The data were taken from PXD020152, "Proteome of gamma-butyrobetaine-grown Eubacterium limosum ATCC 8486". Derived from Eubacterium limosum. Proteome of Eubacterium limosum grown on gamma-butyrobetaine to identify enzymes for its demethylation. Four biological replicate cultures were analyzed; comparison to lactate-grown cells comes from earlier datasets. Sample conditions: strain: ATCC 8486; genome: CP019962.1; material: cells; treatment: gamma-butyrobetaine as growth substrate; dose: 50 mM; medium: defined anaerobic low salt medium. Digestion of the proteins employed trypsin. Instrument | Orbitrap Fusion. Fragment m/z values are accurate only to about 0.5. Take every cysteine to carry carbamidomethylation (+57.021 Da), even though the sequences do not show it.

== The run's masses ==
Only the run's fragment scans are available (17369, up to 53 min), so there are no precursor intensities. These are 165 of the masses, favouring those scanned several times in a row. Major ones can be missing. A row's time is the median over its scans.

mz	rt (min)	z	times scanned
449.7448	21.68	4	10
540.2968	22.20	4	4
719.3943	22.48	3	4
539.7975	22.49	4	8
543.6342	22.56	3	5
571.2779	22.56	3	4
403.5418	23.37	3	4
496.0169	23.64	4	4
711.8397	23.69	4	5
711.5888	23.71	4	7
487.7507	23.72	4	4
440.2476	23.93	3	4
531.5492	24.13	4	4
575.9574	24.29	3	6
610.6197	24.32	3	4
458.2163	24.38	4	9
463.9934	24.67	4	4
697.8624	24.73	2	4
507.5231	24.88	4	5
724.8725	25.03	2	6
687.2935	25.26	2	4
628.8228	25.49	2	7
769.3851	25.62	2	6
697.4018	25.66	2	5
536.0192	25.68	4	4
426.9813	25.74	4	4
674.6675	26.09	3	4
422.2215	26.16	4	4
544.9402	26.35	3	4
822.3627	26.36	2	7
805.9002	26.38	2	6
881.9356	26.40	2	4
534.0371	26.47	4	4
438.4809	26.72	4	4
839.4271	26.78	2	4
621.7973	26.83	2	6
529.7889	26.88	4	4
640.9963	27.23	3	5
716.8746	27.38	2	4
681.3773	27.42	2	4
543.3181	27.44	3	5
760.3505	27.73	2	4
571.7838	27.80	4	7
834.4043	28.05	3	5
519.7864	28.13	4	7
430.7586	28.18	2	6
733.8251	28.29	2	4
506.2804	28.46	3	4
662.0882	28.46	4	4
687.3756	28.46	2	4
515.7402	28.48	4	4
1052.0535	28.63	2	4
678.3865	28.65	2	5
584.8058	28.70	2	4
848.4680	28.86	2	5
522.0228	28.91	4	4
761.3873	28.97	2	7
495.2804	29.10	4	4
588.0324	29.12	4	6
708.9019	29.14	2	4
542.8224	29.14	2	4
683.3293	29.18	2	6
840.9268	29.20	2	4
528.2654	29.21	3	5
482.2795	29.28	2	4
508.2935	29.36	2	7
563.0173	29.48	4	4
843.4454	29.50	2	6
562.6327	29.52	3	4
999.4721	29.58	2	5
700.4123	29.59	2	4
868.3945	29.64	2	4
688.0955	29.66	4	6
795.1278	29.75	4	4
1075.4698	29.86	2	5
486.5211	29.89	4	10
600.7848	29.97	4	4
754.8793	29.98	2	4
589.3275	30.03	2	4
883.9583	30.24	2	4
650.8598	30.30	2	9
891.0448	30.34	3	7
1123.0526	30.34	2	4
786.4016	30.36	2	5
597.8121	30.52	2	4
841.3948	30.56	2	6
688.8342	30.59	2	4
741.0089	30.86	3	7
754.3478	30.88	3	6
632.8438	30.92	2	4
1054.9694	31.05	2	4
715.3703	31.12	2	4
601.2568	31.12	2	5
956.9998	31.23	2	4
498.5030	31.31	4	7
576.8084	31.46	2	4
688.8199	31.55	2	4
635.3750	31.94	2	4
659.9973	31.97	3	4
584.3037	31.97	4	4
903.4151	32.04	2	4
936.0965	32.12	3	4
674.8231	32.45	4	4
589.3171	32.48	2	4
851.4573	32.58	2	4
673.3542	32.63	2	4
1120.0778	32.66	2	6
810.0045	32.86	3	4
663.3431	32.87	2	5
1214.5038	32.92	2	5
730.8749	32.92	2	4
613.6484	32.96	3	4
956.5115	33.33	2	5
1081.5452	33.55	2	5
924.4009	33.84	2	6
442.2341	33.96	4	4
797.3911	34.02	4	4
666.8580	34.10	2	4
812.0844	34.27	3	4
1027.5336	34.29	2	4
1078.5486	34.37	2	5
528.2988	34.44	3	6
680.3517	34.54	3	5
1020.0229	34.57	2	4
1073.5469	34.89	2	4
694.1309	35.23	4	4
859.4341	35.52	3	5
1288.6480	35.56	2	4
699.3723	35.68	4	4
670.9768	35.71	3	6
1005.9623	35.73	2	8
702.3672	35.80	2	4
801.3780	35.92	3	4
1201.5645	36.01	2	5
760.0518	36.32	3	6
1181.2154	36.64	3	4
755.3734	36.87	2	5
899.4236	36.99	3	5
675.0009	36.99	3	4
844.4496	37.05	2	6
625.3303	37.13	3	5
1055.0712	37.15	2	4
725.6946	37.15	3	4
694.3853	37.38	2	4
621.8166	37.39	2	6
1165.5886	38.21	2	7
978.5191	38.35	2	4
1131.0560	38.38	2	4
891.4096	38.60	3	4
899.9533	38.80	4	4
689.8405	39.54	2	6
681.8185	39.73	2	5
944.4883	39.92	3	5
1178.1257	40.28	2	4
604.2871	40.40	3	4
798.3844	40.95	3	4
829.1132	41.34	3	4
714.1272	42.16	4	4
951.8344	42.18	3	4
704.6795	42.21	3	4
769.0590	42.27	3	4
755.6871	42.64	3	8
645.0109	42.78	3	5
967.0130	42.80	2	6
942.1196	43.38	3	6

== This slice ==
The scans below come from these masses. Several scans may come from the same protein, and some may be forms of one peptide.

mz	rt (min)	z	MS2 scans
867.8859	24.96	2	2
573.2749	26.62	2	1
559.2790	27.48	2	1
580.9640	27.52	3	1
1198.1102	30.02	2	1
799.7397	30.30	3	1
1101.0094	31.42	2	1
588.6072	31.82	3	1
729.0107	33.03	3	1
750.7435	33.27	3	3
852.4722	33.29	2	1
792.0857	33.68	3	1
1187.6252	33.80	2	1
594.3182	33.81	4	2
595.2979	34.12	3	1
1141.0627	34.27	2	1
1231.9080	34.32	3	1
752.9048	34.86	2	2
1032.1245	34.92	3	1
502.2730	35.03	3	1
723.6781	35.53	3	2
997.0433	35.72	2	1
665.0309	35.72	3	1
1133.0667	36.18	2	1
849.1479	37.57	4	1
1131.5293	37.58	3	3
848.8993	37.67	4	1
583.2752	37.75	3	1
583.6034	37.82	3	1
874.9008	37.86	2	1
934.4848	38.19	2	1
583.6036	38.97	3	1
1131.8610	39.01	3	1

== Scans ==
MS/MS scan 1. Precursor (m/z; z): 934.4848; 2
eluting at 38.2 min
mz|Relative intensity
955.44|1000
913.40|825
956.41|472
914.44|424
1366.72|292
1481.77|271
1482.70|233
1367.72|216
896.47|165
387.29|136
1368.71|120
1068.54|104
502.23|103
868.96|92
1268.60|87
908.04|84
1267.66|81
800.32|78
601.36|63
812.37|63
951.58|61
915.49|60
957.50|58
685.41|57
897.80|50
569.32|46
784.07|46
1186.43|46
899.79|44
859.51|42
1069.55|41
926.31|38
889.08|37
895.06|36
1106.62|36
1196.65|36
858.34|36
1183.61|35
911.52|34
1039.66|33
Matched peaks: 387.29 y4, 502.23 y5 +D, 601.36 y6 +V, 858.34 y8 +WA, 955.44 y9 +P, 1068.54 y10 +I, 1183.61 y11 +D, 685.41 b5, 800.32 b6 +D, 913.40 b7 +I, 1196.65 b9 +PW, 1267.66 b10 +A, 1366.72 b11 +V, 1481.77 b12 +D, 868.96 b15++ +PAS, 896.47 b7-NH3, 914.44 b7 M+1, 956.41 y9 M+1, 1069.55 y10 M+1, 1367.72 b11 M+1, 1482.70 b12 M+1
Interpretation: WKEIQDIPWAVDPASI (99%)

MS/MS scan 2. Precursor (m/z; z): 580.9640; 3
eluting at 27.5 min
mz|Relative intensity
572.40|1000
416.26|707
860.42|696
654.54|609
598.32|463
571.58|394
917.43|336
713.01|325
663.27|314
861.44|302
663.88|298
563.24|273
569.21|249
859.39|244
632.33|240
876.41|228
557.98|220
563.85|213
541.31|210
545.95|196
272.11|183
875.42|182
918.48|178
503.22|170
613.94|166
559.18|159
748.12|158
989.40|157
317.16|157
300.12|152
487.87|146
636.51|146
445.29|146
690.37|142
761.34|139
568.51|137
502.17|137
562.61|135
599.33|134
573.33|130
Matched peaks: 317.16 y3 +AAR, 416.26 y4 +V, 860.42 y8, 572.40 y11++ +PAD, 636.51 y12++ +Q, 300.12 b3 +IDA, 598.32 b6 +GLQ, 613.94 b12++, 663.27 b13++ +V, 713.01 b14++ +V, 654.54 b13-H2O++, 272.11 a3, 563.24 b11++ or y11-H2O++, 599.33 b6 M+1, 861.44 y8 M+1
Interpretation: IDAGLQPADEDTVVAAR (90%)

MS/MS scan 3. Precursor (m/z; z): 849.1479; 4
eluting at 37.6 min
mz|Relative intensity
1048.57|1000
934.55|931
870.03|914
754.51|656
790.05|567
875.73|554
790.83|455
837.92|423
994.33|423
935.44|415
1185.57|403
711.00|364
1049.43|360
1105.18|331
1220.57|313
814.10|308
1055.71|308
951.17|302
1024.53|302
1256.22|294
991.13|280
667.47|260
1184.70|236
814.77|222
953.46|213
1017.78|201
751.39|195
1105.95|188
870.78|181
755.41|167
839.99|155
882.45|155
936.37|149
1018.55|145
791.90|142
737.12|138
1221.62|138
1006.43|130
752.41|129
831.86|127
Matched peaks: 667.47 y11++, 711.00 y12++ +S, 790.05 y14++ +AS, 870.03 y15++ +C, 934.55 y16++ +E, 991.13 y17++ +L, 1048.57 y18++ +D, 1105.18 y19++ +L, 737.12 y19+++, 1220.57 y21++ +AC, 814.10 y21+++, 1256.22 y22++ +A, 837.92 y22+++, 951.17 y25+++ +NLL, 994.33 y26+++ +E, 1055.71 y28+++ +LA, 882.45 b8, 953.46 b9 +A, 1024.53 b10 +A, 1184.70 b11 +C, 751.39 b7-H2O, 875.73 y23+++ or y7
Interpretation: EVLAENLLAACLDLECASSNDQTFTHSDLR isolated at M+1 (90%)

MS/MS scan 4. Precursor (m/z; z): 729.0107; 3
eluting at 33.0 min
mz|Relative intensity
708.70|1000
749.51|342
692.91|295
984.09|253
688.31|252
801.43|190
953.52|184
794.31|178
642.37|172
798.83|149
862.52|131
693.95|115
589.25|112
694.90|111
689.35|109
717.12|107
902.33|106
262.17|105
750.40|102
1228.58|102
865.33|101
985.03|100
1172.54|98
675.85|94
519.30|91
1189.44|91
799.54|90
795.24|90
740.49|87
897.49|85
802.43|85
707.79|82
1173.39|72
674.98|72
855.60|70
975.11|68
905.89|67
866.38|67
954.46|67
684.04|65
Matched peaks: 262.17 y2 +DK, 519.30 y5 +GSI, 794.31 y7 +M(ox)Q, 865.33 y8 +A, 642.37 y12++, 692.91 y13++ +T, 749.51 y14++ +L, 798.83 y15++ +V, 855.60 y16++ +I, 984.09 y19++ +GAE, 589.25 b6, 688.31 b7 +V, 801.43 b8 +L, 902.33 b9 +T, 1189.44 b12 +DGD, 862.52 b17++, 905.89 b18++ +S, 740.49 y14-H2O++, 975.11 y19-H2O++, 953.52 b19-H2O++, 689.35 b7 M+1, 795.24 y7 M+1, 802.43 b8 M+1, 866.38 y8 M+1
Interpretation: AFGAEIVLTDGDMAM(ox)QGSIDK (98%)

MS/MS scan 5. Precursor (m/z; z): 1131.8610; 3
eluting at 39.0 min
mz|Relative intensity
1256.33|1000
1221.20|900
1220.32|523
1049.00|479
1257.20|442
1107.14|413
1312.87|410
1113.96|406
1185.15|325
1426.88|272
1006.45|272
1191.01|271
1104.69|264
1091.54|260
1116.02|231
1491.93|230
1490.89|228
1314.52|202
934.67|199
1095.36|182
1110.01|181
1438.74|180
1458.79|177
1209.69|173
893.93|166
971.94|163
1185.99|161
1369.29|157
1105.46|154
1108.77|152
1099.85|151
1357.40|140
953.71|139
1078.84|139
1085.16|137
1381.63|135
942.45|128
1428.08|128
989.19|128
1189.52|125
Matched peaks: 1104.69 y9, 1049.00 y18++, 1221.20 y21++ +ACL, 1256.33 y22++ +A, 1312.87 y23++ +L, 1426.88 y25++ +NL, 953.71 b9, 1209.69 b22++, 934.67 b17-H2O++ or y16++
Interpretation: EVLAENLLAACLDLECASSN(deam)DQTFTHSDLR (70%); EVLAENLLAACLDLECASSNDQ(deam)TFTHSDLR (10%); none of these (20%)
The fragments leave the site open.

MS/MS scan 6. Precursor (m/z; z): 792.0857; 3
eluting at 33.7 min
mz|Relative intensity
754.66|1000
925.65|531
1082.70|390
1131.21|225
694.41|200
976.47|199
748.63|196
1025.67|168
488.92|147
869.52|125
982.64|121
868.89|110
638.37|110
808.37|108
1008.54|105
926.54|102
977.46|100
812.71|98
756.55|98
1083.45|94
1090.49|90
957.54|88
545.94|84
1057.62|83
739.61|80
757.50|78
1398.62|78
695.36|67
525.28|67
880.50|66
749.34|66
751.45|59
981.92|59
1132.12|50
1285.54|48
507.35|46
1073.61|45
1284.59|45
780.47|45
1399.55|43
Matched peaks: 694.41 y6, 808.37 y7 +N, 976.47 y9 +PA, 488.92 y9++, 1090.49 y10 +N, 545.94 y10++, 812.71 y14++, 868.89 y15++ +L, 925.65 y16++ +I, 1025.67 y18++ +SI, 1082.70 y19++ +N, 1131.21 y20++ +P, 754.66 y20+++, 525.28 b5, 638.37 b6 +I, 751.45 b7 +L, 880.50 b8 +E, 1008.54 b9 +Q, 1284.59 b11 +FE, 1398.62 b12 +N, 507.35 b5-H2O, 748.63 b13++ or y20-H2O+++, 695.36 y6 M+1, 977.46 y9 M+1, 1399.55 b12 M+1
Interpretation: IPNSIILEQFENPANPIAHEK (99%)

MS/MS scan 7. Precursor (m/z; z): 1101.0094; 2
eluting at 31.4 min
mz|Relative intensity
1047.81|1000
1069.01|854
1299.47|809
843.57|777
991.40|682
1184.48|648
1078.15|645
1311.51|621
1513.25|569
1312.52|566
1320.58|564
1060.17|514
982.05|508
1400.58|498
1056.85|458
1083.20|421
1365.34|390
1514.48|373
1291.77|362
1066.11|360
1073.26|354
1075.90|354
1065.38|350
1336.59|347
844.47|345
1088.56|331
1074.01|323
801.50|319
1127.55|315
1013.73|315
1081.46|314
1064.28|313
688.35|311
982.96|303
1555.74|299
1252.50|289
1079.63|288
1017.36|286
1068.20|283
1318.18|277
Matched peaks: 1127.55 y10, 1184.48 y11 +G, 1299.47 y12 +D, 1400.58 y13 +T, 1065.38 y20++, 688.35 b7, 801.50 b8 +L, 1017.36 b10 +TD, 1336.59 b13 +GDM(ox)
Interpretation: AFGAEIVLTDGDM(ox)AM(ox)QGSIDK (90%)

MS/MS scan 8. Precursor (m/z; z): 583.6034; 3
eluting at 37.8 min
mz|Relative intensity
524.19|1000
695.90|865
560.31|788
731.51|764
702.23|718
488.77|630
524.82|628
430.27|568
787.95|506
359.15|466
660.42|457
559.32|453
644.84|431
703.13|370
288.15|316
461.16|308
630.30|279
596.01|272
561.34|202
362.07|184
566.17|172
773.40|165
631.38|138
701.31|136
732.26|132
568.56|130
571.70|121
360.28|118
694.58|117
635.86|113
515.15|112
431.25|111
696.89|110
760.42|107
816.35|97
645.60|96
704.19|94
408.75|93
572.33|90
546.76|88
Matched peaks: 288.15 y2 +IR, 359.15 y3 +A, 430.27 y4 +A, 559.32 y5 +E, 630.30 y6 +A, 701.31 y7 +A, 816.35 y8 +D, 408.75 y8++, 488.77 y9++ +C, 524.19 y10++ +A, 644.84 y12++ +QI, 694.58 y13++ +V, 362.07 b3 +DN(deam)M, 461.16 b4 +V, 702.23 b6 +QI, 773.40 b7 +A, 524.82 b9++ +CD, 560.31 b10++ +A, 596.01 b11++ +A, 660.42 b12++ +E, 695.90 b13++ +A, 731.51 b14++ +A, 787.95 b15++ +I, 360.28 y3 M+1, 431.25 y4 M+1, 631.38 y6 M+1, 703.13 b6 M+1
Interpretation: DN(deam)MVQIACDAAEAAIR (95%)

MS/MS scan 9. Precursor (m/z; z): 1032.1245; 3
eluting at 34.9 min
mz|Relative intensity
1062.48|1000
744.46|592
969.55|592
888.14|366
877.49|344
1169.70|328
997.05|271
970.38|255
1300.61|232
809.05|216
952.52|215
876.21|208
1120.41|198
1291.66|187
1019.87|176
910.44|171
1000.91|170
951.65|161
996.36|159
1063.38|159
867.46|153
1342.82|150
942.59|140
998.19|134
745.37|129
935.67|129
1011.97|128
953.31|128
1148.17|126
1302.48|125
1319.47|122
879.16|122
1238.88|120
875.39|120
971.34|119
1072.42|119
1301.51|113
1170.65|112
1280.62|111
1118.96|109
Matched peaks: 744.46 y13++, 809.05 y14++ +E, 888.14 y16++ +GT, 969.55 y17++ +Y, 1062.48 y19++ +SV, 1118.96 y20++ +I, 1169.70 y21++ +T, 1319.47 b12, 1300.61 b24++
Interpretation: GYTAYAETISVYGTEPVFM(ox)DGDDTPYSK isolated at M+1 (90%)

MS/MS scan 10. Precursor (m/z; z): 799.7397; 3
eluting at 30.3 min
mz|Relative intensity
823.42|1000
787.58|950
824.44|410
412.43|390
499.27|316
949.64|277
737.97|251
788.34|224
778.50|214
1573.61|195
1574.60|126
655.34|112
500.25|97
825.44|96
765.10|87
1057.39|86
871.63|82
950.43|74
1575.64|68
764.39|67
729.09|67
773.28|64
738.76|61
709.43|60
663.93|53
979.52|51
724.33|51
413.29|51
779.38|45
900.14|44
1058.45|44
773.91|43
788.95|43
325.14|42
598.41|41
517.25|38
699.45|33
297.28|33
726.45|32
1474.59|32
Matched peaks: 499.27 y5, 598.41 y6 +V, 655.34 y7 +G, 726.45 y8 +A, 823.42 y9 +P, 412.43 y9++, 979.52 y11 +GV, 699.45 b8, 1057.39 b12, 1474.59 b16, 737.97 b16++, 1573.61 b17 +V, 787.58 b17++, 871.63 b19++ +PA, 900.14 b20++ +G, 949.64 b21++ +V, 778.50 b17-H2O++, 500.25 y5 M+1, 824.44 y9 M+1, 1058.45 b12 M+1, 1574.60 b17 M+1
Interpretation: GAGVQGTQN(deam)GSVSCIGVPAGVPGGIR isolated at M+1 (90%)

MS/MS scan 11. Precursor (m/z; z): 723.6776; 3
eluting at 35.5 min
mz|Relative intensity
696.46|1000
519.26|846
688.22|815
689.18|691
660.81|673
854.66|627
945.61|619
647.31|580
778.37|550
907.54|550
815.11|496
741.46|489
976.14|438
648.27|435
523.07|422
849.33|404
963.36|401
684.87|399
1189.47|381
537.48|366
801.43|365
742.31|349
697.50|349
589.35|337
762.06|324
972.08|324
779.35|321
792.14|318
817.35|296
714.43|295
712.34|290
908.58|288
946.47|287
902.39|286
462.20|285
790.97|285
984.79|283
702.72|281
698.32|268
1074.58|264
Compared with scan 4, this peptide measures about 16.00 Da lighter. The peaks in common include scan 4's b6, b8, b9, b12 and y5. Shifted by that mass, divided by the ion's charge: that scan's b17++ to 854.66, y7 to 778.37, y8 to 849.33, y13++ to 684.87, y14++ to 741.46.
Matched peaks: 462.20 y4, 519.26 y5 +G, 647.31 y6 +Q, 778.37 y7 +M, 849.33 y8 +A, 684.87 y13++, 741.46 y14++ +L, 790.97 y15++ +V, 976.14 y19++, 589.35 b6, 801.43 b8 +VL, 902.39 b9 +T, 1074.58 b11 +DG, 1189.47 b12 +D, 660.81 b13++ +M, 696.46 b14++ +A, 762.06 b15++ +M, 854.66 b17++ +QG, 945.61 b19-H2O++, 817.35 b16-H2O++ or b16-NH3++, 779.35 y7 M+1
Interpretation: AFGAEIVLTDGDMAMQGSIDK (99%)

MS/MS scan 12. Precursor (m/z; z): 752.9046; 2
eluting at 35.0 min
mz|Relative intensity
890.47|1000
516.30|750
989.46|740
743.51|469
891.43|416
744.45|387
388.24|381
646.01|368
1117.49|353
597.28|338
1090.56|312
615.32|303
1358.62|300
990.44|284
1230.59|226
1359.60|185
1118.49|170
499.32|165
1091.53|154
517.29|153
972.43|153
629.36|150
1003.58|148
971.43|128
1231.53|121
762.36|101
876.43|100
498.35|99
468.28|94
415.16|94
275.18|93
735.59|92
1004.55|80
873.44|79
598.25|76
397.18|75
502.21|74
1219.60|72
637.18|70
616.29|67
Matched peaks: 275.18 y2 +QK, 388.24 y3 +L, 516.30 y4 +Q, 629.36 y5 +I, 743.51 y6 +N, 890.47 y7 +F, 1003.58 y8 +I, 1090.56 y9 +S, 1219.60 y10 +E, 646.01 y11++ +A, 415.16 b4, 502.21 b5 +S, 615.32 b6 +I, 762.36 b7 +F, 876.43 b8 +N, 989.46 b9 +I, 1117.49 b10 +Q, 1230.59 b11 +L, 1358.62 b12 +Q, 498.35 y4-H2O, 499.32 y4-NH3, 873.44 y7-NH3, 397.18 b4-H2O, 597.28 b6-H2O, 971.43 b9-H2O, 972.43 b9-NH3, 517.29 y4 M+1, 616.29 b6 M+1, 891.43 y7 M+1, 990.44 b9 M+1, 1004.55 y8 M+1, 1091.53 y9 M+1, 1118.49 b10 M+1, 1231.53 b11 M+1, 1359.60 b12 M+1
Interpretation: DVAESIFNIQLQK (99%)

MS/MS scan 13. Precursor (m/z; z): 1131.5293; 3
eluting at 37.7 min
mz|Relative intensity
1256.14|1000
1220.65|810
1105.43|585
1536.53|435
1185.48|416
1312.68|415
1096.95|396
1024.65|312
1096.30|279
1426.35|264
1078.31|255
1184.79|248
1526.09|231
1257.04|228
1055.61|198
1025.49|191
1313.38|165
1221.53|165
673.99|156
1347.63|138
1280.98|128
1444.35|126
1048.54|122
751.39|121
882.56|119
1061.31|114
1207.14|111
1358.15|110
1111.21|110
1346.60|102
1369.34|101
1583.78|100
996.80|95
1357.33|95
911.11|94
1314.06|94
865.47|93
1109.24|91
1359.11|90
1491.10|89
Matched peaks: 1048.54 y18++, 1105.43 y19++ +L, 1185.48 y20++ +C, 1220.65 y21++ +A, 1256.14 y22++ +A, 1312.68 y23++ +L, 1369.34 y24++ +L, 1426.35 y25++ +N, 1491.10 y26++ +E, 882.56 b8, 1024.65 b10 +AA, 1184.79 b11 +C, 1096.30 y19-H2O++, 751.39 b7-H2O, 1526.09 b14 or y27++, 1025.49 b10 M+1
Interpretation: EVLAENLLAACLDLECASSNDQTFTHSDLR (90%)

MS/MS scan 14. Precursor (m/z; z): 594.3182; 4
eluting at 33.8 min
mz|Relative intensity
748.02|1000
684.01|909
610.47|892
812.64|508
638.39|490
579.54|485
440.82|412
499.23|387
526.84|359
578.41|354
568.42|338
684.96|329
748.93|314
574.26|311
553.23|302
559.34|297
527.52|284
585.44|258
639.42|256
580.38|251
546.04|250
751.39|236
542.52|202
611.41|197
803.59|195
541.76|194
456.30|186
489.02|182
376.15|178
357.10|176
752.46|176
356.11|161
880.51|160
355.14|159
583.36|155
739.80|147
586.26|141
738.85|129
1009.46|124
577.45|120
Same neutral mass as scan 6, in a different charge state and at about the same time. Shared peaks include scan 6's b6, b7, b8, y9++, y10++ and y14++.
Matched peaks: 489.02 y9++, 546.04 y10++ +N, 610.47 y11++ +E, 684.01 y12++ +F, 456.30 y12+++, 748.02 y13++ +Q, 499.23 y13+++, 812.64 y14++ +E, 638.39 b6, 751.39 b7 +L, 880.51 b8 +E, 578.41 b10++ +QF, 803.59 y14-H2O++, 639.42 b6 M+1
Interpretation: IPNSIILEQFENPANPIAHEK (90%)

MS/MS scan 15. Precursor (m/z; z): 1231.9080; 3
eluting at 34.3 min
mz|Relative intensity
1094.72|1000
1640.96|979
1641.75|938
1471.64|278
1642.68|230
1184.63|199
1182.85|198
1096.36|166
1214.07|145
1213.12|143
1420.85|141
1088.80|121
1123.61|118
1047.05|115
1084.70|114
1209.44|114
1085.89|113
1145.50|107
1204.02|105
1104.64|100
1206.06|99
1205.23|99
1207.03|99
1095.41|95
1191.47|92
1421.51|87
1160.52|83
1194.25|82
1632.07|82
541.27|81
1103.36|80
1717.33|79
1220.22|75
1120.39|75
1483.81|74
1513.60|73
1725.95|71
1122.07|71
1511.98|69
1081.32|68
Matched peaks: 1084.70 y20++, 1120.39 y21++ +A, 1184.63 y22++ +E, 1420.85 y26++, 1471.64 y27++ +T, 1640.96 y30++ +PEI, 1725.95 y32++ +GL, 1088.80 b21++, 1047.05 y19-H2O++
Interpretation: ELGLPEITDEEVEAGTYANGSQDM(ox)PDRDVVADLK isolated at M+1 (35%); ELGLPEITDEEVEAGTYAN(deam)GSQDM(ox)PDRDVVADLK (20%); none of these (45%)

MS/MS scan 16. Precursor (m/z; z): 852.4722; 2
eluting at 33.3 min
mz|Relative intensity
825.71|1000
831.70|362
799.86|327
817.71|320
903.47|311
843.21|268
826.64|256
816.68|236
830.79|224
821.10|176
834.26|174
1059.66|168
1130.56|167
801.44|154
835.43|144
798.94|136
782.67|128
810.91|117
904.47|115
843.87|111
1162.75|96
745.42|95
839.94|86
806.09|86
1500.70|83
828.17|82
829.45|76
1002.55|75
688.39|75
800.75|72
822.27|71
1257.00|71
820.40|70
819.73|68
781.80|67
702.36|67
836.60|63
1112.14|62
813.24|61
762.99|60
Matched peaks: 688.39 y8, 745.42 y9 +G, 903.47 y11 +GT, 1002.55 y12 +V, 1059.66 y13 +G, 1130.56 y14 +A, 702.36 b7, 801.44 b8 +V, 1500.70 b17, 829.45 y10-NH3, 904.47 y11 M+1
Interpretation: VDIFVAGVGTGGTLGGVGK (90%)

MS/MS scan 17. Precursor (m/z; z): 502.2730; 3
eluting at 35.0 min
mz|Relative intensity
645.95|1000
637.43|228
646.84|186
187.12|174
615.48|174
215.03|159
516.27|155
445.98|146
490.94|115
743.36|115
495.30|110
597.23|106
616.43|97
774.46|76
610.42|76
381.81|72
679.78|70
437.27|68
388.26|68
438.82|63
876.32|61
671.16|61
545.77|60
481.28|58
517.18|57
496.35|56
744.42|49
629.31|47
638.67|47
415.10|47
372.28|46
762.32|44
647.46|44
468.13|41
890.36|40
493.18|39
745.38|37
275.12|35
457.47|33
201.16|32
Same neutral mass as scan 12, at another charge and at about the same time. Recurring here: scan 12's b8, y2, y3, y4, y5, y6, y7 and y11++.
Matched peaks: 275.12 y2 +QK, 388.26 y3 +L, 516.27 y4 +Q, 629.31 y5 +I, 743.36 y6 +N, 372.28 y6++, 890.36 y7 +F, 445.98 y7++, 545.77 y9++ +SI, 610.42 y10++ +E, 645.95 y11++ +A, 215.03 b2 +DV, 415.10 b4 +AE, 762.32 b7 +SIF, 381.81 b7++, 876.32 b8 +N, 438.82 b8++, 495.30 b9++ +I, 679.78 b12++ +QLQ, 597.23 b6-H2O, 187.12 a2, 517.18 y4 M+1, 744.42 y6 M+1
Interpretation: DVAESIFNIQLQK (99%)

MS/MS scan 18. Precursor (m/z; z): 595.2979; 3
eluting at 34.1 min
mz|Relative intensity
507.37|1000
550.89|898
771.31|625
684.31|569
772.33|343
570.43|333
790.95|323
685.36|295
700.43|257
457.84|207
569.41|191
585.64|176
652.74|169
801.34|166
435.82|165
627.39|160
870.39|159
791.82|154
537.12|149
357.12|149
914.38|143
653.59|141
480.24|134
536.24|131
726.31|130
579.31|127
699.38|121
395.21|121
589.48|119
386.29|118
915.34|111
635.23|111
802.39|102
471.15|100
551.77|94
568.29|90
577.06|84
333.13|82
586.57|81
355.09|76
Matched peaks: 333.13 y3 +EGK, 480.24 y4 +F, 627.39 y5 +F, 684.31 y6 +G, 771.31 y7 +S, 386.29 y7++, 870.39 y8 +V, 435.82 y8++, 801.34 b7, 914.38 b8 +I, 457.84 b8++, 507.37 b9++ +V, 550.89 b10++ +S, 579.31 b11++ +G, 652.74 b12++ +F, 726.31 b13++ +F, 790.95 b14++ +E, 570.43 b11-H2O++, 589.48 parent-H2O+++, 685.36 y6 M+1, 772.33 y7 M+1, 802.39 b7 M+1
Interpretation: KEADEVEIVSGFFEGK (99%)

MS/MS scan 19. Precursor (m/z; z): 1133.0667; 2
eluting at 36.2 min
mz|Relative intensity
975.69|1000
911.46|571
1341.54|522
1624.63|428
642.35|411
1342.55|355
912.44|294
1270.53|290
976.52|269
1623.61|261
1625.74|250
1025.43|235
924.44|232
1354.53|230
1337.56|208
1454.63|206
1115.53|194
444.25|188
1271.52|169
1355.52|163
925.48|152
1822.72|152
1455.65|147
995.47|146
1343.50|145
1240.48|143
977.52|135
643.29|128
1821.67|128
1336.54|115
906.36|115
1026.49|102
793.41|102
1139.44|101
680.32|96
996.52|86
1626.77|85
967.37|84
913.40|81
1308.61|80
Matched peaks: 444.25 y4, 642.35 y6 +PT, 911.46 y9 +PGD, 1025.43 y10 +N, 1139.44 y11 +N, 1270.53 y12 +M, 1341.54 y13 +A, 1454.63 y14 +I, 1624.63 y16 +GL, 975.69 y19++ +PEV, 924.44 b8, 995.47 b9 +A, 1240.48 b11 +MN, 1354.53 b12 +N, 1623.61 b15 +PGD, 1821.67 b17 +PT, 680.32 b6-H2O, 793.41 b7-H2O, 906.36 b8-H2O, 1336.54 b12-H2O, 1337.56 b12-NH3, 967.37 a9, 643.29 y6 M+1, 912.44 y9 M+1, 925.48 b8 M+1, 996.52 b9 M+1, 1026.49 y10 M+1, 1271.52 y12 M+1, 1342.55 y13 M+1, 1355.52 b12 M+1, 1455.65 y14 M+1, 1625.74 y16 M+1, 1822.72 b17 M+1
Interpretation: EWPEVGLIAMNNPGDPTPSLK (99%)

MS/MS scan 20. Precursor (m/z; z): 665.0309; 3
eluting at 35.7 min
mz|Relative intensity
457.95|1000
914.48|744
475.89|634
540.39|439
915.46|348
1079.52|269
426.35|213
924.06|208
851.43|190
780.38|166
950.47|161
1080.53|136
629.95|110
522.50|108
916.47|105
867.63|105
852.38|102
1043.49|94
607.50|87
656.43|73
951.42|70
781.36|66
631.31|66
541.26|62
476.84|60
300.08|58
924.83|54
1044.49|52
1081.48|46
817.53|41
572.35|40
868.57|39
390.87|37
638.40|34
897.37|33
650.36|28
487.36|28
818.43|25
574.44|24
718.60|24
Matched peaks: 487.36 y4, 574.44 y5 +S, 631.31 y6 +G, 817.53 y7 +W, 914.48 y8 +P, 457.95 y8++, 1043.49 y9 +E, 522.50 y9++, 607.50 y11++ +AV, 780.38 b7, 851.43 b8 +A, 950.47 b9 +V, 475.89 b9++, 1079.52 b10 +E, 540.39 b10++, 867.63 b16++, 924.06 b17++ +L, 897.37 y8-NH3, 650.36 b6-NH3, 426.35 b8++ or b4, 781.36 b7 M+1, 818.43 y7 M+1, 852.38 b8 M+1, 915.46 y8 M+1, 951.42 b9 M+1, 1044.49 y9 M+1, 1080.53 b10 M+1
Interpretation: NPDVQIIAVEPWGSQVLK (99%)

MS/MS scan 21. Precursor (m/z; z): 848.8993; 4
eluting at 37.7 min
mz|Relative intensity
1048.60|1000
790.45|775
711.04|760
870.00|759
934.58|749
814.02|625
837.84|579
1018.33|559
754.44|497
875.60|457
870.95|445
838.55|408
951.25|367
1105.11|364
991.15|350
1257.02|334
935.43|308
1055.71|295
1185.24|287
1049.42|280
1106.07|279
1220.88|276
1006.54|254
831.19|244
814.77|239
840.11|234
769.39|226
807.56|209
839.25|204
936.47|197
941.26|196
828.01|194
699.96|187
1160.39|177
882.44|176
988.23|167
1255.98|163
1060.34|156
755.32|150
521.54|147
The same neutral mass as scan 13, in a different charge state and at about the same time. Shared peaks include scan 13's b8, y18++, y19++, y20++, y21++ and y22++.
Matched peaks: 711.04 y12++, 754.44 y13++ +S, 870.00 y15++ +CA, 934.58 y16++ +E, 991.15 y17++ +L, 1048.60 y18++ +D, 1105.11 y19++ +L, 1185.24 y20++ +C, 1220.88 y21++ +A, 814.02 y21+++, 1255.98 y22++ +A, 837.84 y22+++, 951.25 y25+++ +NLL, 1055.71 y28+++ +LAE, 769.39 b7, 882.44 b8 +L, 828.01 b15++, 1006.54 b10-H2O, 875.60 y7 or y23+++
Interpretation: EVLAENLLAACLDLECASSNDQTFTHSDLR (90%)

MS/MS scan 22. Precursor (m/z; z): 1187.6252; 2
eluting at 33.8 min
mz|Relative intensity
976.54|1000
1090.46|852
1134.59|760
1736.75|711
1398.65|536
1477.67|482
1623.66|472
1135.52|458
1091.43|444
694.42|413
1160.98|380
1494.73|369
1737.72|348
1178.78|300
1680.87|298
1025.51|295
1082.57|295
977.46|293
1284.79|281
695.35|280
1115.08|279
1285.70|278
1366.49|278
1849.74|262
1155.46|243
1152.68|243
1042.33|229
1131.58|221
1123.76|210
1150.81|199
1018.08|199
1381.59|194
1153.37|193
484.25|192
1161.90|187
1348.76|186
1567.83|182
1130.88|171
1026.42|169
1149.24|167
Same neutral mass as scan 6, at another charge and at about the same time. The peaks in common include scan 6's b11, b12, y6, y9, y10, y18++, y19++ and y20++.
Matched peaks: 484.25 y4, 694.42 y6 +PI, 976.54 y9 +PAN, 1090.46 y10 +N, 1366.49 y12 +FE, 1494.73 y13 +Q, 1623.66 y14 +E, 1736.75 y15 +L, 1849.74 y16 +I, 1025.51 y18++ +SI, 1082.57 y19++ +N, 1131.58 y20++ +P, 1155.46 b10, 1284.79 b11 +E, 1398.65 b12 +N, 1680.87 b15 +PAN, 1381.59 b12-NH3, 1477.67 b13-H2O or y13-NH3, 1178.78 parent-H2O++, 977.46 y9 M+1, 1091.43 y10 M+1, 1285.70 b11 M+1, 1737.72 y15 M+1
Interpretation: IPNSIILEQFENPANPIAHEK (99%)

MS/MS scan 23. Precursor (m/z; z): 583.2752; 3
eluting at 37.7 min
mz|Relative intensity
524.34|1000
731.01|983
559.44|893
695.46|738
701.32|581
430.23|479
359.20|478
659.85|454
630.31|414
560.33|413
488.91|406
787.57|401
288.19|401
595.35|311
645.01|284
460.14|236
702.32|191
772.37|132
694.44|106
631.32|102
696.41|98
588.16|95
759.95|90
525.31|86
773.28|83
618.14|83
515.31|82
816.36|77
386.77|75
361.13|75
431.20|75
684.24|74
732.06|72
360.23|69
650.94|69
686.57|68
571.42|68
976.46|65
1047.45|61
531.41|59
Relative to scan 8, the neutral mass is about 0.98 Da lighter. Recurring here: scan 8's y2, y3, y4, y6, y8, y9++, y12++ and y13++.
Matched peaks: 288.19 y2 +IR, 359.20 y3 +A, 430.23 y4 +A, 630.31 y6 +AE, 816.36 y8 +DA, 976.46 y9 +C, 488.91 y9++, 645.01 y12++ +QIA, 694.44 y13++ +V, 759.95 y14++ +M, 361.13 b3 +DNM, 460.14 b4 +V, 588.16 b5 +Q, 772.37 b7 +IA, 386.77 b7++, 595.35 b11++, 659.85 b12++ +E, 695.46 b13++ +A, 731.01 b14++ +A, 787.57 b15++ +I, 650.94 b12-H2O++, 515.31 b9-H2O++ or y10-H2O++, 524.34 y10++ or b9++, 559.44 y5 or b10++, 701.32 y7 or b6, 360.23 y3 M+1, 431.20 y4 M+1, 631.32 y6 M+1, 773.28 b7 M+1
Interpretation: DNMVQIACDAAEAAIR (99%)

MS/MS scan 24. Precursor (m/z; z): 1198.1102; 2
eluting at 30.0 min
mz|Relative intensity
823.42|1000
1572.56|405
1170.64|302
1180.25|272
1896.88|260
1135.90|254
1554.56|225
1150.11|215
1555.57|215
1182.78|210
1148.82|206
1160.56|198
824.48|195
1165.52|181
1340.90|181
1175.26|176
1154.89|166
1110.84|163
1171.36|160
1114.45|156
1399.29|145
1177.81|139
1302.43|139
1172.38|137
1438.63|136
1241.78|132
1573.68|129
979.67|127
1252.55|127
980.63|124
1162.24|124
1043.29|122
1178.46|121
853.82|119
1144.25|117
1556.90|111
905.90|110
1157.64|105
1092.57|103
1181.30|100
Matched peaks: 823.42 y9, 979.67 y11 +GV, 1092.57 y12 +I, 1252.55 y13 +C, 1438.63 y15 +VS, 1572.56 b17, 1896.88 b21, 1554.56 b17-H2O, 824.48 y9 M+1, 1555.57 b17-H2O M+1, 1573.68 b17 M+1
Interpretation: GAGVQGTQNGSVSCIGVPAGVPGGIR (60%); none of these (40%)

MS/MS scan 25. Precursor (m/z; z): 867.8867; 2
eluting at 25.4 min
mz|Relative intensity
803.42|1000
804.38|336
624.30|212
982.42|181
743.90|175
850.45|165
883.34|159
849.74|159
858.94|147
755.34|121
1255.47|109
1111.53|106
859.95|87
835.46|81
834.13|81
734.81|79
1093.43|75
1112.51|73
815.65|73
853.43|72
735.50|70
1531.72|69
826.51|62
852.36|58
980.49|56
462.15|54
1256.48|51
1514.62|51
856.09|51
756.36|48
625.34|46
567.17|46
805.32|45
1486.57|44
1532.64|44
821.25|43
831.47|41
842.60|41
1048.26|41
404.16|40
Matched peaks: 404.16 y4, 567.17 y5 +Y, 755.34 y7 +MG, 883.34 y8 +Q, 982.42 y9 +V, 1111.53 y10 +E, 1255.47 y12 +GS, 1486.57 y15 +SGS, 743.90 y15++, 852.36 b9, 980.49 b10 +Q, 1531.72 b15, 734.81 y15-H2O++, 462.15 b5-H2O, 1514.62 b15-NH3, 624.30 y6 or b7, 858.94 parent-H2O++, 756.36 y7 M+1, 1112.51 y10 M+1, 1256.48 y12 M+1, 1532.64 b15 M+1
Interpretation: FTSGSGSEVQMGYAEGK (99%)

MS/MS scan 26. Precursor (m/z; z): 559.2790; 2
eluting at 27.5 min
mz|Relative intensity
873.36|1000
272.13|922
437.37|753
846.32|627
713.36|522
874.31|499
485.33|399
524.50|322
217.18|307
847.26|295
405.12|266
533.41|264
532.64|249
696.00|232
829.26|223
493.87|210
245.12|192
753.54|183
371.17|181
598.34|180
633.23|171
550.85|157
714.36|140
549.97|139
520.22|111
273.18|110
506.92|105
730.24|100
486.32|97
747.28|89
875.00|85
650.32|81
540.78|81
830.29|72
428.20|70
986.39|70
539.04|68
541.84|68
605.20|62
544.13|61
Matched peaks: 272.13 y2 +PR, 371.17 y3 +V, 485.33 y4 +N, 598.34 y5 +I, 713.36 y6 +D, 873.36 y7 +C, 437.37 y7++, 986.39 y8 +L, 493.87 y8++, 245.12 b2 +ML, 405.12 b3 +C, 520.22 b4 +D, 633.23 b5 +I, 747.28 b6 +N, 846.32 b7 +V, 428.20 y7-H2O++, 730.24 b6-NH3, 829.26 b7-NH3, 217.18 a2, 605.20 a5, 486.32 y4 M+1, 714.36 y6 M+1, 830.29 b7-NH3 M+1, 847.26 b7 M+1, 874.31 y7 M+1
Interpretation: MLCDINVPR (99%)

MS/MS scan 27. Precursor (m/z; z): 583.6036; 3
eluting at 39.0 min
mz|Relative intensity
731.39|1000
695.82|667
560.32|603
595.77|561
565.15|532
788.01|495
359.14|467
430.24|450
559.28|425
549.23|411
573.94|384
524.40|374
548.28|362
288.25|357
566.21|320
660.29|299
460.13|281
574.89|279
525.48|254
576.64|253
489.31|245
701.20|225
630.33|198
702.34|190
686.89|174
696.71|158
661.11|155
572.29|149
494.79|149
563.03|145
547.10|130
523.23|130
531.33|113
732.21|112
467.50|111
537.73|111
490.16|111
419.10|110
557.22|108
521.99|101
The same precursor as scan 8. A modification may sit on another residue here, which would move the fragments between the two sites. Shared peaks include that scan's b14++, b15++, y2, y3, y4, y5, y6 and y10++.
Matched peaks: 288.25 y2 +IR, 359.14 y3 +A, 430.24 y4 +A, 559.28 y5 +E, 630.33 y6 +A, 524.40 y10++, 460.13 b4, 467.50 b8++, 560.32 b10++ +DA, 595.77 b11++ +A, 660.29 b12++ +E, 695.82 b13++ +A, 731.39 b14++ +A, 788.01 b15++ +I
Interpretation: DNMVQ(deam)IACDAAEAAIR (60%); DN(deam)MVQIACDAAEAAIR (35%)
The fragments leave the site open.

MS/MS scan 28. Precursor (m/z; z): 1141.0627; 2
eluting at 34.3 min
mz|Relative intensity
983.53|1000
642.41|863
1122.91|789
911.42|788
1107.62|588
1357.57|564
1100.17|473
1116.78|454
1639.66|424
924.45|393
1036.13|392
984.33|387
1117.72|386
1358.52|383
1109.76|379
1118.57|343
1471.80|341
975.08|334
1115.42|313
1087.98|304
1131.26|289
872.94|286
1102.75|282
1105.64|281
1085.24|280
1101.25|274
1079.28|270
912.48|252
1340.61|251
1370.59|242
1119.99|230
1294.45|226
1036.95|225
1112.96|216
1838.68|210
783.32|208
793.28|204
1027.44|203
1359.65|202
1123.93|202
Relative to scan 19, this peptide measures about 15.99 Da heavier. Recurring here: scan 19's b8, y6 and y9. Moved by the same mass, divided by the ion's charge: that scan's b12 to 1370.59, b15 to 1639.66, y13 to 1357.57, y19++ to 983.53.
Matched peaks: 642.41 y6, 911.42 y9 +PGD, 1357.57 y13, 983.53 y19++, 924.45 b8, 1370.59 b12, 1639.66 b15 +PGD, 1340.61 y13-NH3, 793.28 b7-H2O, 783.32 a7, 912.48 y9 M+1, 1358.52 y13 M+1
Interpretation: EWPEVGLIAM(ox)NNPGDPTPSLK (60%); none of these (40%)

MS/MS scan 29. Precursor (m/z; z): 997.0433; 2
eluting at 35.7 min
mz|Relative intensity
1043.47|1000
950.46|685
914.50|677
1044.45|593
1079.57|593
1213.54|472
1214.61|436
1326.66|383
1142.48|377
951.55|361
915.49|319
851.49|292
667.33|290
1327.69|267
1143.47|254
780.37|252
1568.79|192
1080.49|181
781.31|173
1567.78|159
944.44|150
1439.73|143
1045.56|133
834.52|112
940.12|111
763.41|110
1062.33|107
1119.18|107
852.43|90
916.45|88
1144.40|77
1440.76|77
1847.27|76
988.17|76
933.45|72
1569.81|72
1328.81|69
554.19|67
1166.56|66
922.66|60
Same neutral mass as scan 20, in a different charge state and at about the same time. The peaks in common include that scan's b7, b8, b9, b10, y8 and y9.
Matched peaks: 914.50 y8, 1043.47 y9 +E, 1142.48 y10 +V, 1213.54 y11 +A, 1326.66 y12 +I, 1439.73 y13 +I, 1567.78 y14 +Q, 940.12 y17++ +PDV, 554.19 b5, 667.33 b6 +I, 780.37 b7 +I, 851.49 b8 +A, 950.46 b9 +V, 1079.57 b10 +E, 763.41 b7-NH3, 933.45 b9-NH3, 988.17 parent-H2O++, 852.43 b8 M+1, 915.49 y8 M+1, 951.55 b9 M+1, 1044.45 y9 M+1, 1080.49 b10 M+1, 1143.47 y10 M+1, 1214.61 y11 M+1, 1327.69 y12 M+1, 1440.76 y13 M+1, 1568.79 y14 M+1
Interpretation: NPDVQIIAVEPWGSQVLK (99%)

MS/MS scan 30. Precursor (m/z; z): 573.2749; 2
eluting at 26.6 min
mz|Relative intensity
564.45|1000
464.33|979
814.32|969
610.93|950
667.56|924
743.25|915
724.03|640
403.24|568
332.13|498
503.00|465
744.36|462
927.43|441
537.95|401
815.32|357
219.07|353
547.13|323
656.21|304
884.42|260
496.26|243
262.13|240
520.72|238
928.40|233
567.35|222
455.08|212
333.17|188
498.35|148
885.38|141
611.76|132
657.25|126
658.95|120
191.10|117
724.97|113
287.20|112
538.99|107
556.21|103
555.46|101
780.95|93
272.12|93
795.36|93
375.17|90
Matched peaks: 262.13 y2 +SR, 333.17 y3 +A, 496.26 y4 +Y, 656.21 y5 +C, 743.25 y6 +S, 814.32 y7 +A, 927.43 y8 +L, 464.33 y8++, 537.95 y9++ +F, 219.07 b2 +AF, 332.13 b3 +L, 403.24 b4 +A, 884.42 b8, 795.36 b7-H2O, 191.10 a2, 375.17 a4, 564.45 parent-H2O++, 657.25 y5 M+1, 744.36 y6 M+1, 815.32 y7 M+1, 885.38 b8 M+1, 928.40 y8 M+1
Interpretation: AFLASCYASR (99%)

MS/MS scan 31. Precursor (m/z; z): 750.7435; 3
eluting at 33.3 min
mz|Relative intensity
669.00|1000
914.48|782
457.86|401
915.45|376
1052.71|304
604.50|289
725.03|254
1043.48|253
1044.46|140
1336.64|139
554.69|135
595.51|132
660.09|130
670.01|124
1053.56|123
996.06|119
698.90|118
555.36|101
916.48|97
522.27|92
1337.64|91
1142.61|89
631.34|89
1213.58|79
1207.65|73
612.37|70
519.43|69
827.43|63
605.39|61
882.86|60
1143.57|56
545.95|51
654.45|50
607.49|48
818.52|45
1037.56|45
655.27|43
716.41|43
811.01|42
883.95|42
Compared with scan 29, the neutral mass is about 257.14 Da heavier. Recurring here: that scan's y8, y9, y10 and y11. Shifted by that mass: scan 29's b7 to 1037.56 (b9 here), b9 to 1207.65 (b11 here), b10 to 1336.64 (b12 here).
Matched peaks: 631.34 y6, 914.48 y8 +PW, 457.86 y8++, 1043.48 y9 +E, 522.27 y9++, 1142.61 y10 +V, 1213.58 y11 +A, 607.49 y11++, 1037.56 b9, 519.43 b9++, 554.69 b10++ +A, 1207.65 b11 +V, 604.50 b11++, 1336.64 b12 +E, 669.00 b12++, 996.06 b18++, 1052.71 b19++ +L, 545.95 b10-H2O++, 595.51 b11-H2O++, 660.09 b12-H2O++, 915.45 y8 M+1, 1044.46 y9 M+1, 1143.57 y10 M+1, 1337.64 b12 M+1
Interpretation: EKNPDVQIIAVEPWGSQVLK (90%)

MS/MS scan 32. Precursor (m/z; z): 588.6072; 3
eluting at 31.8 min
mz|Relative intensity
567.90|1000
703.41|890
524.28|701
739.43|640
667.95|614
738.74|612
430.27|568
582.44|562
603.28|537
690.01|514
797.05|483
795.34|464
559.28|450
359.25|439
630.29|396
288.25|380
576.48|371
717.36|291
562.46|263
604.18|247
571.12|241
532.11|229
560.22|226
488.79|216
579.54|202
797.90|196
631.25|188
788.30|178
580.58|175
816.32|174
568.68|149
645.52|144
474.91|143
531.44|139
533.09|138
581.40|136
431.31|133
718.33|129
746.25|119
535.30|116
Compared with scan 23, this peptide measures about 16.00 Da heavier. The peaks in common include scan 23's y2, y3, y4, y6, y8 and y9++. Shifted by that mass, divided by the ion's charge: scan 23's b7 to 788.30, b11++ to 603.28, b12++ to 667.95, b13++ to 703.41, b14++ to 738.74.
Matched peaks: 288.25 y2 +IR, 359.25 y3 +A, 430.27 y4 +A, 559.28 y5 +E, 630.29 y6 +A, 816.32 y8 +DA, 488.79 y9++ +C, 524.28 y10++ +A, 717.36 b6, 788.30 b7 +A, 474.91 b8++ +C, 532.11 b9++ +D, 567.90 b10++ +A, 603.28 b11++ +A, 667.95 b12++ +E, 703.41 b13++ +A, 738.74 b14++ +A, 795.34 b15++ +I, 431.31 y4 M+1, 631.25 y6 M+1, 718.33 b6 M+1
Interpretation: DNM(ox)VQIACDAAEAAIR (99%)

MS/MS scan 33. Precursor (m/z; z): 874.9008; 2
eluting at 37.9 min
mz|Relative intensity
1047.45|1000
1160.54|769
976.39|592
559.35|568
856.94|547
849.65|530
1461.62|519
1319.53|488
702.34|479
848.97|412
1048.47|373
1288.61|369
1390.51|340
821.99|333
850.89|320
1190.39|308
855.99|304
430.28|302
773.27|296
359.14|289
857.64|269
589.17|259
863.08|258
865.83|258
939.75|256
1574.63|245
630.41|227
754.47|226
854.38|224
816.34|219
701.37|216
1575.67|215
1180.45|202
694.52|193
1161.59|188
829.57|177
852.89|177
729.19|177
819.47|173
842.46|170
The same neutral mass as scan 8, in a different charge state and at about the same time. Recurring here: scan 8's b7, y3, y4, y5, y6, y7, y8 and y13++.
Matched peaks: 359.14 y3 +AIR, 430.28 y4 +A, 559.35 y5 +E, 630.41 y6 +A, 701.37 y7 +A, 816.34 y8 +D, 976.39 y9 +C, 1047.45 y10 +A, 1160.54 y11 +I, 1288.61 y12 +Q, 694.52 y13++ +V, 589.17 b5, 702.34 b6 +I, 773.27 b7 +A, 1190.39 b11, 1319.53 b12 +E, 1390.51 b13 +A, 1461.62 b14 +A, 1574.63 b15 +I, 865.83 parent-H2O++, 1161.59 y11 M+1, 1575.67 b15 M+1
Interpretation: DN(deam)MVQIACDAAEAAIR (95%)

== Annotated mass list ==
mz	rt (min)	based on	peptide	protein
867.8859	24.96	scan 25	FTSGSGSEVQMGYAEGK	pduC
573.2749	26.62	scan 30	AFLASCYASR	pduC
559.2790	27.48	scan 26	MLCDINVPR	pduC
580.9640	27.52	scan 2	IDAGLQPADEDTVVAAR	pduC
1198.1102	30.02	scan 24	GAGVQGTQNGSVSCIGVPAGVPGGIR (uncertain)	pduC, if the peptide is right
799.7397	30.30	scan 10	GAGVQGTQN(deam)GSVSCIGVPAGVPGGIR isolated at M+1	pduC
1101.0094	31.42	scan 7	AFGAEIVLTDGDM(ox)AM(ox)QGSIDK	Cysteine synthase (A0AAC9QSC8)
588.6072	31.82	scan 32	DNM(ox)VQIACDAAEAAIR	pduC
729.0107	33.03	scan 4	AFGAEIVLTDGDMAM(ox)QGSIDK	Cysteine synthase (A0AAC9QSC8)
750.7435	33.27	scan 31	EKNPDVQIIAVEPWGSQVLK	Cysteine synthase (A0AAC9QSC8)
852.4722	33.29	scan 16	VDIFVAGVGTGGTLGGVGK	Cysteine synthase (A0AAC9QSC8) (or a close relative)
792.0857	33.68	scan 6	IPNSIILEQFENPANPIAHEK	Cysteine synthase (A0AAC9QSC8)
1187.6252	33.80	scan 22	IPNSIILEQFENPANPIAHEK	Cysteine synthase (A0AAC9QSC8)
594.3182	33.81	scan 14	IPNSIILEQFENPANPIAHEK	Cysteine synthase (A0AAC9QSC8)
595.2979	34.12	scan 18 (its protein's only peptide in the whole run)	KEADEVEIVSGFFEGK	aroC (rests on one peptide)
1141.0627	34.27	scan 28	EWPEVGLIAM(ox)NNPGDPTPSLK (uncertain)	pduC, if the peptide is right
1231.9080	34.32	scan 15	ELGLPEITDEEVEAGTYANGSQDM(ox)PDRDVVADLK isolated at M+1 (only a guess)	pduC, if the peptide is right
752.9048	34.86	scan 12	DVAESIFNIQLQK	pduC
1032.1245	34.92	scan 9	GYTAYAETISVYGTEPVFM(ox)DGDDTPYSK isolated at M+1	pduC
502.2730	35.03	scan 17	DVAESIFNIQLQK	pduC
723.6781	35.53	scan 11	AFGAEIVLTDGDMAMQGSIDK	Cysteine synthase (A0AAC9QSC8)
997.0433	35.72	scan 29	NPDVQIIAVEPWGSQVLK	Cysteine synthase (A0AAC9QSC8)
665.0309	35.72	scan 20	NPDVQIIAVEPWGSQVLK	Cysteine synthase (A0AAC9QSC8)
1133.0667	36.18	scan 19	EWPEVGLIAMNNPGDPTPSLK	pduC
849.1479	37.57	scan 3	EVLAENLLAACLDLECASSNDQTFTHSDLR isolated at M+1	pduC
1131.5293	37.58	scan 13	EVLAENLLAACLDLECASSNDQTFTHSDLR	pduC
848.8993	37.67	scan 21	EVLAENLLAACLDLECASSNDQTFTHSDLR	pduC
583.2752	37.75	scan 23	DNMVQIACDAAEAAIR	pduC
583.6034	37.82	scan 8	DN(deam)MVQIACDAAEAAIR	pduC
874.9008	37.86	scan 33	DN(deam)MVQIACDAAEAAIR	pduC
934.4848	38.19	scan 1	WKEIQDIPWAVDPASI	pduC
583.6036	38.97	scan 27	DNMVQ(deam)IACDAAEAAIR (site uncertain)	pduC
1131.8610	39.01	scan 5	EVLAENLLAACLDLECASSN(deam)DQTFTHSDLR (uncertain)	pduC, if the peptide is right

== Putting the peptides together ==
- Scans 1, 2, 3, 8, 9, 10, 12, 13, 17, 19, 21, 23, 25, 26, 27, 30, 32 and 33: 11 peptides of Propanediol dehydratase (pduC, A0AAC9QSZ4). These scans cover residues 22-42, 90-98, 149-164, 215-252, 258-274, 289-344, 396-412, 483-495 and 537-552 of its 552 residues. Scans 5, 15, 24 and 28 may belong here too.
- Scans 4, 6, 7, 11, 14, 16, 20, 22, 29 and 31: 5 peptides of Cysteine synthase (B2M23_03850, A0AAC9QSC8). These scans cover residues 110-130, 138-158, 172-190 and 194-213 of its 308 residues. 1 of the peptides could also come from a close relative.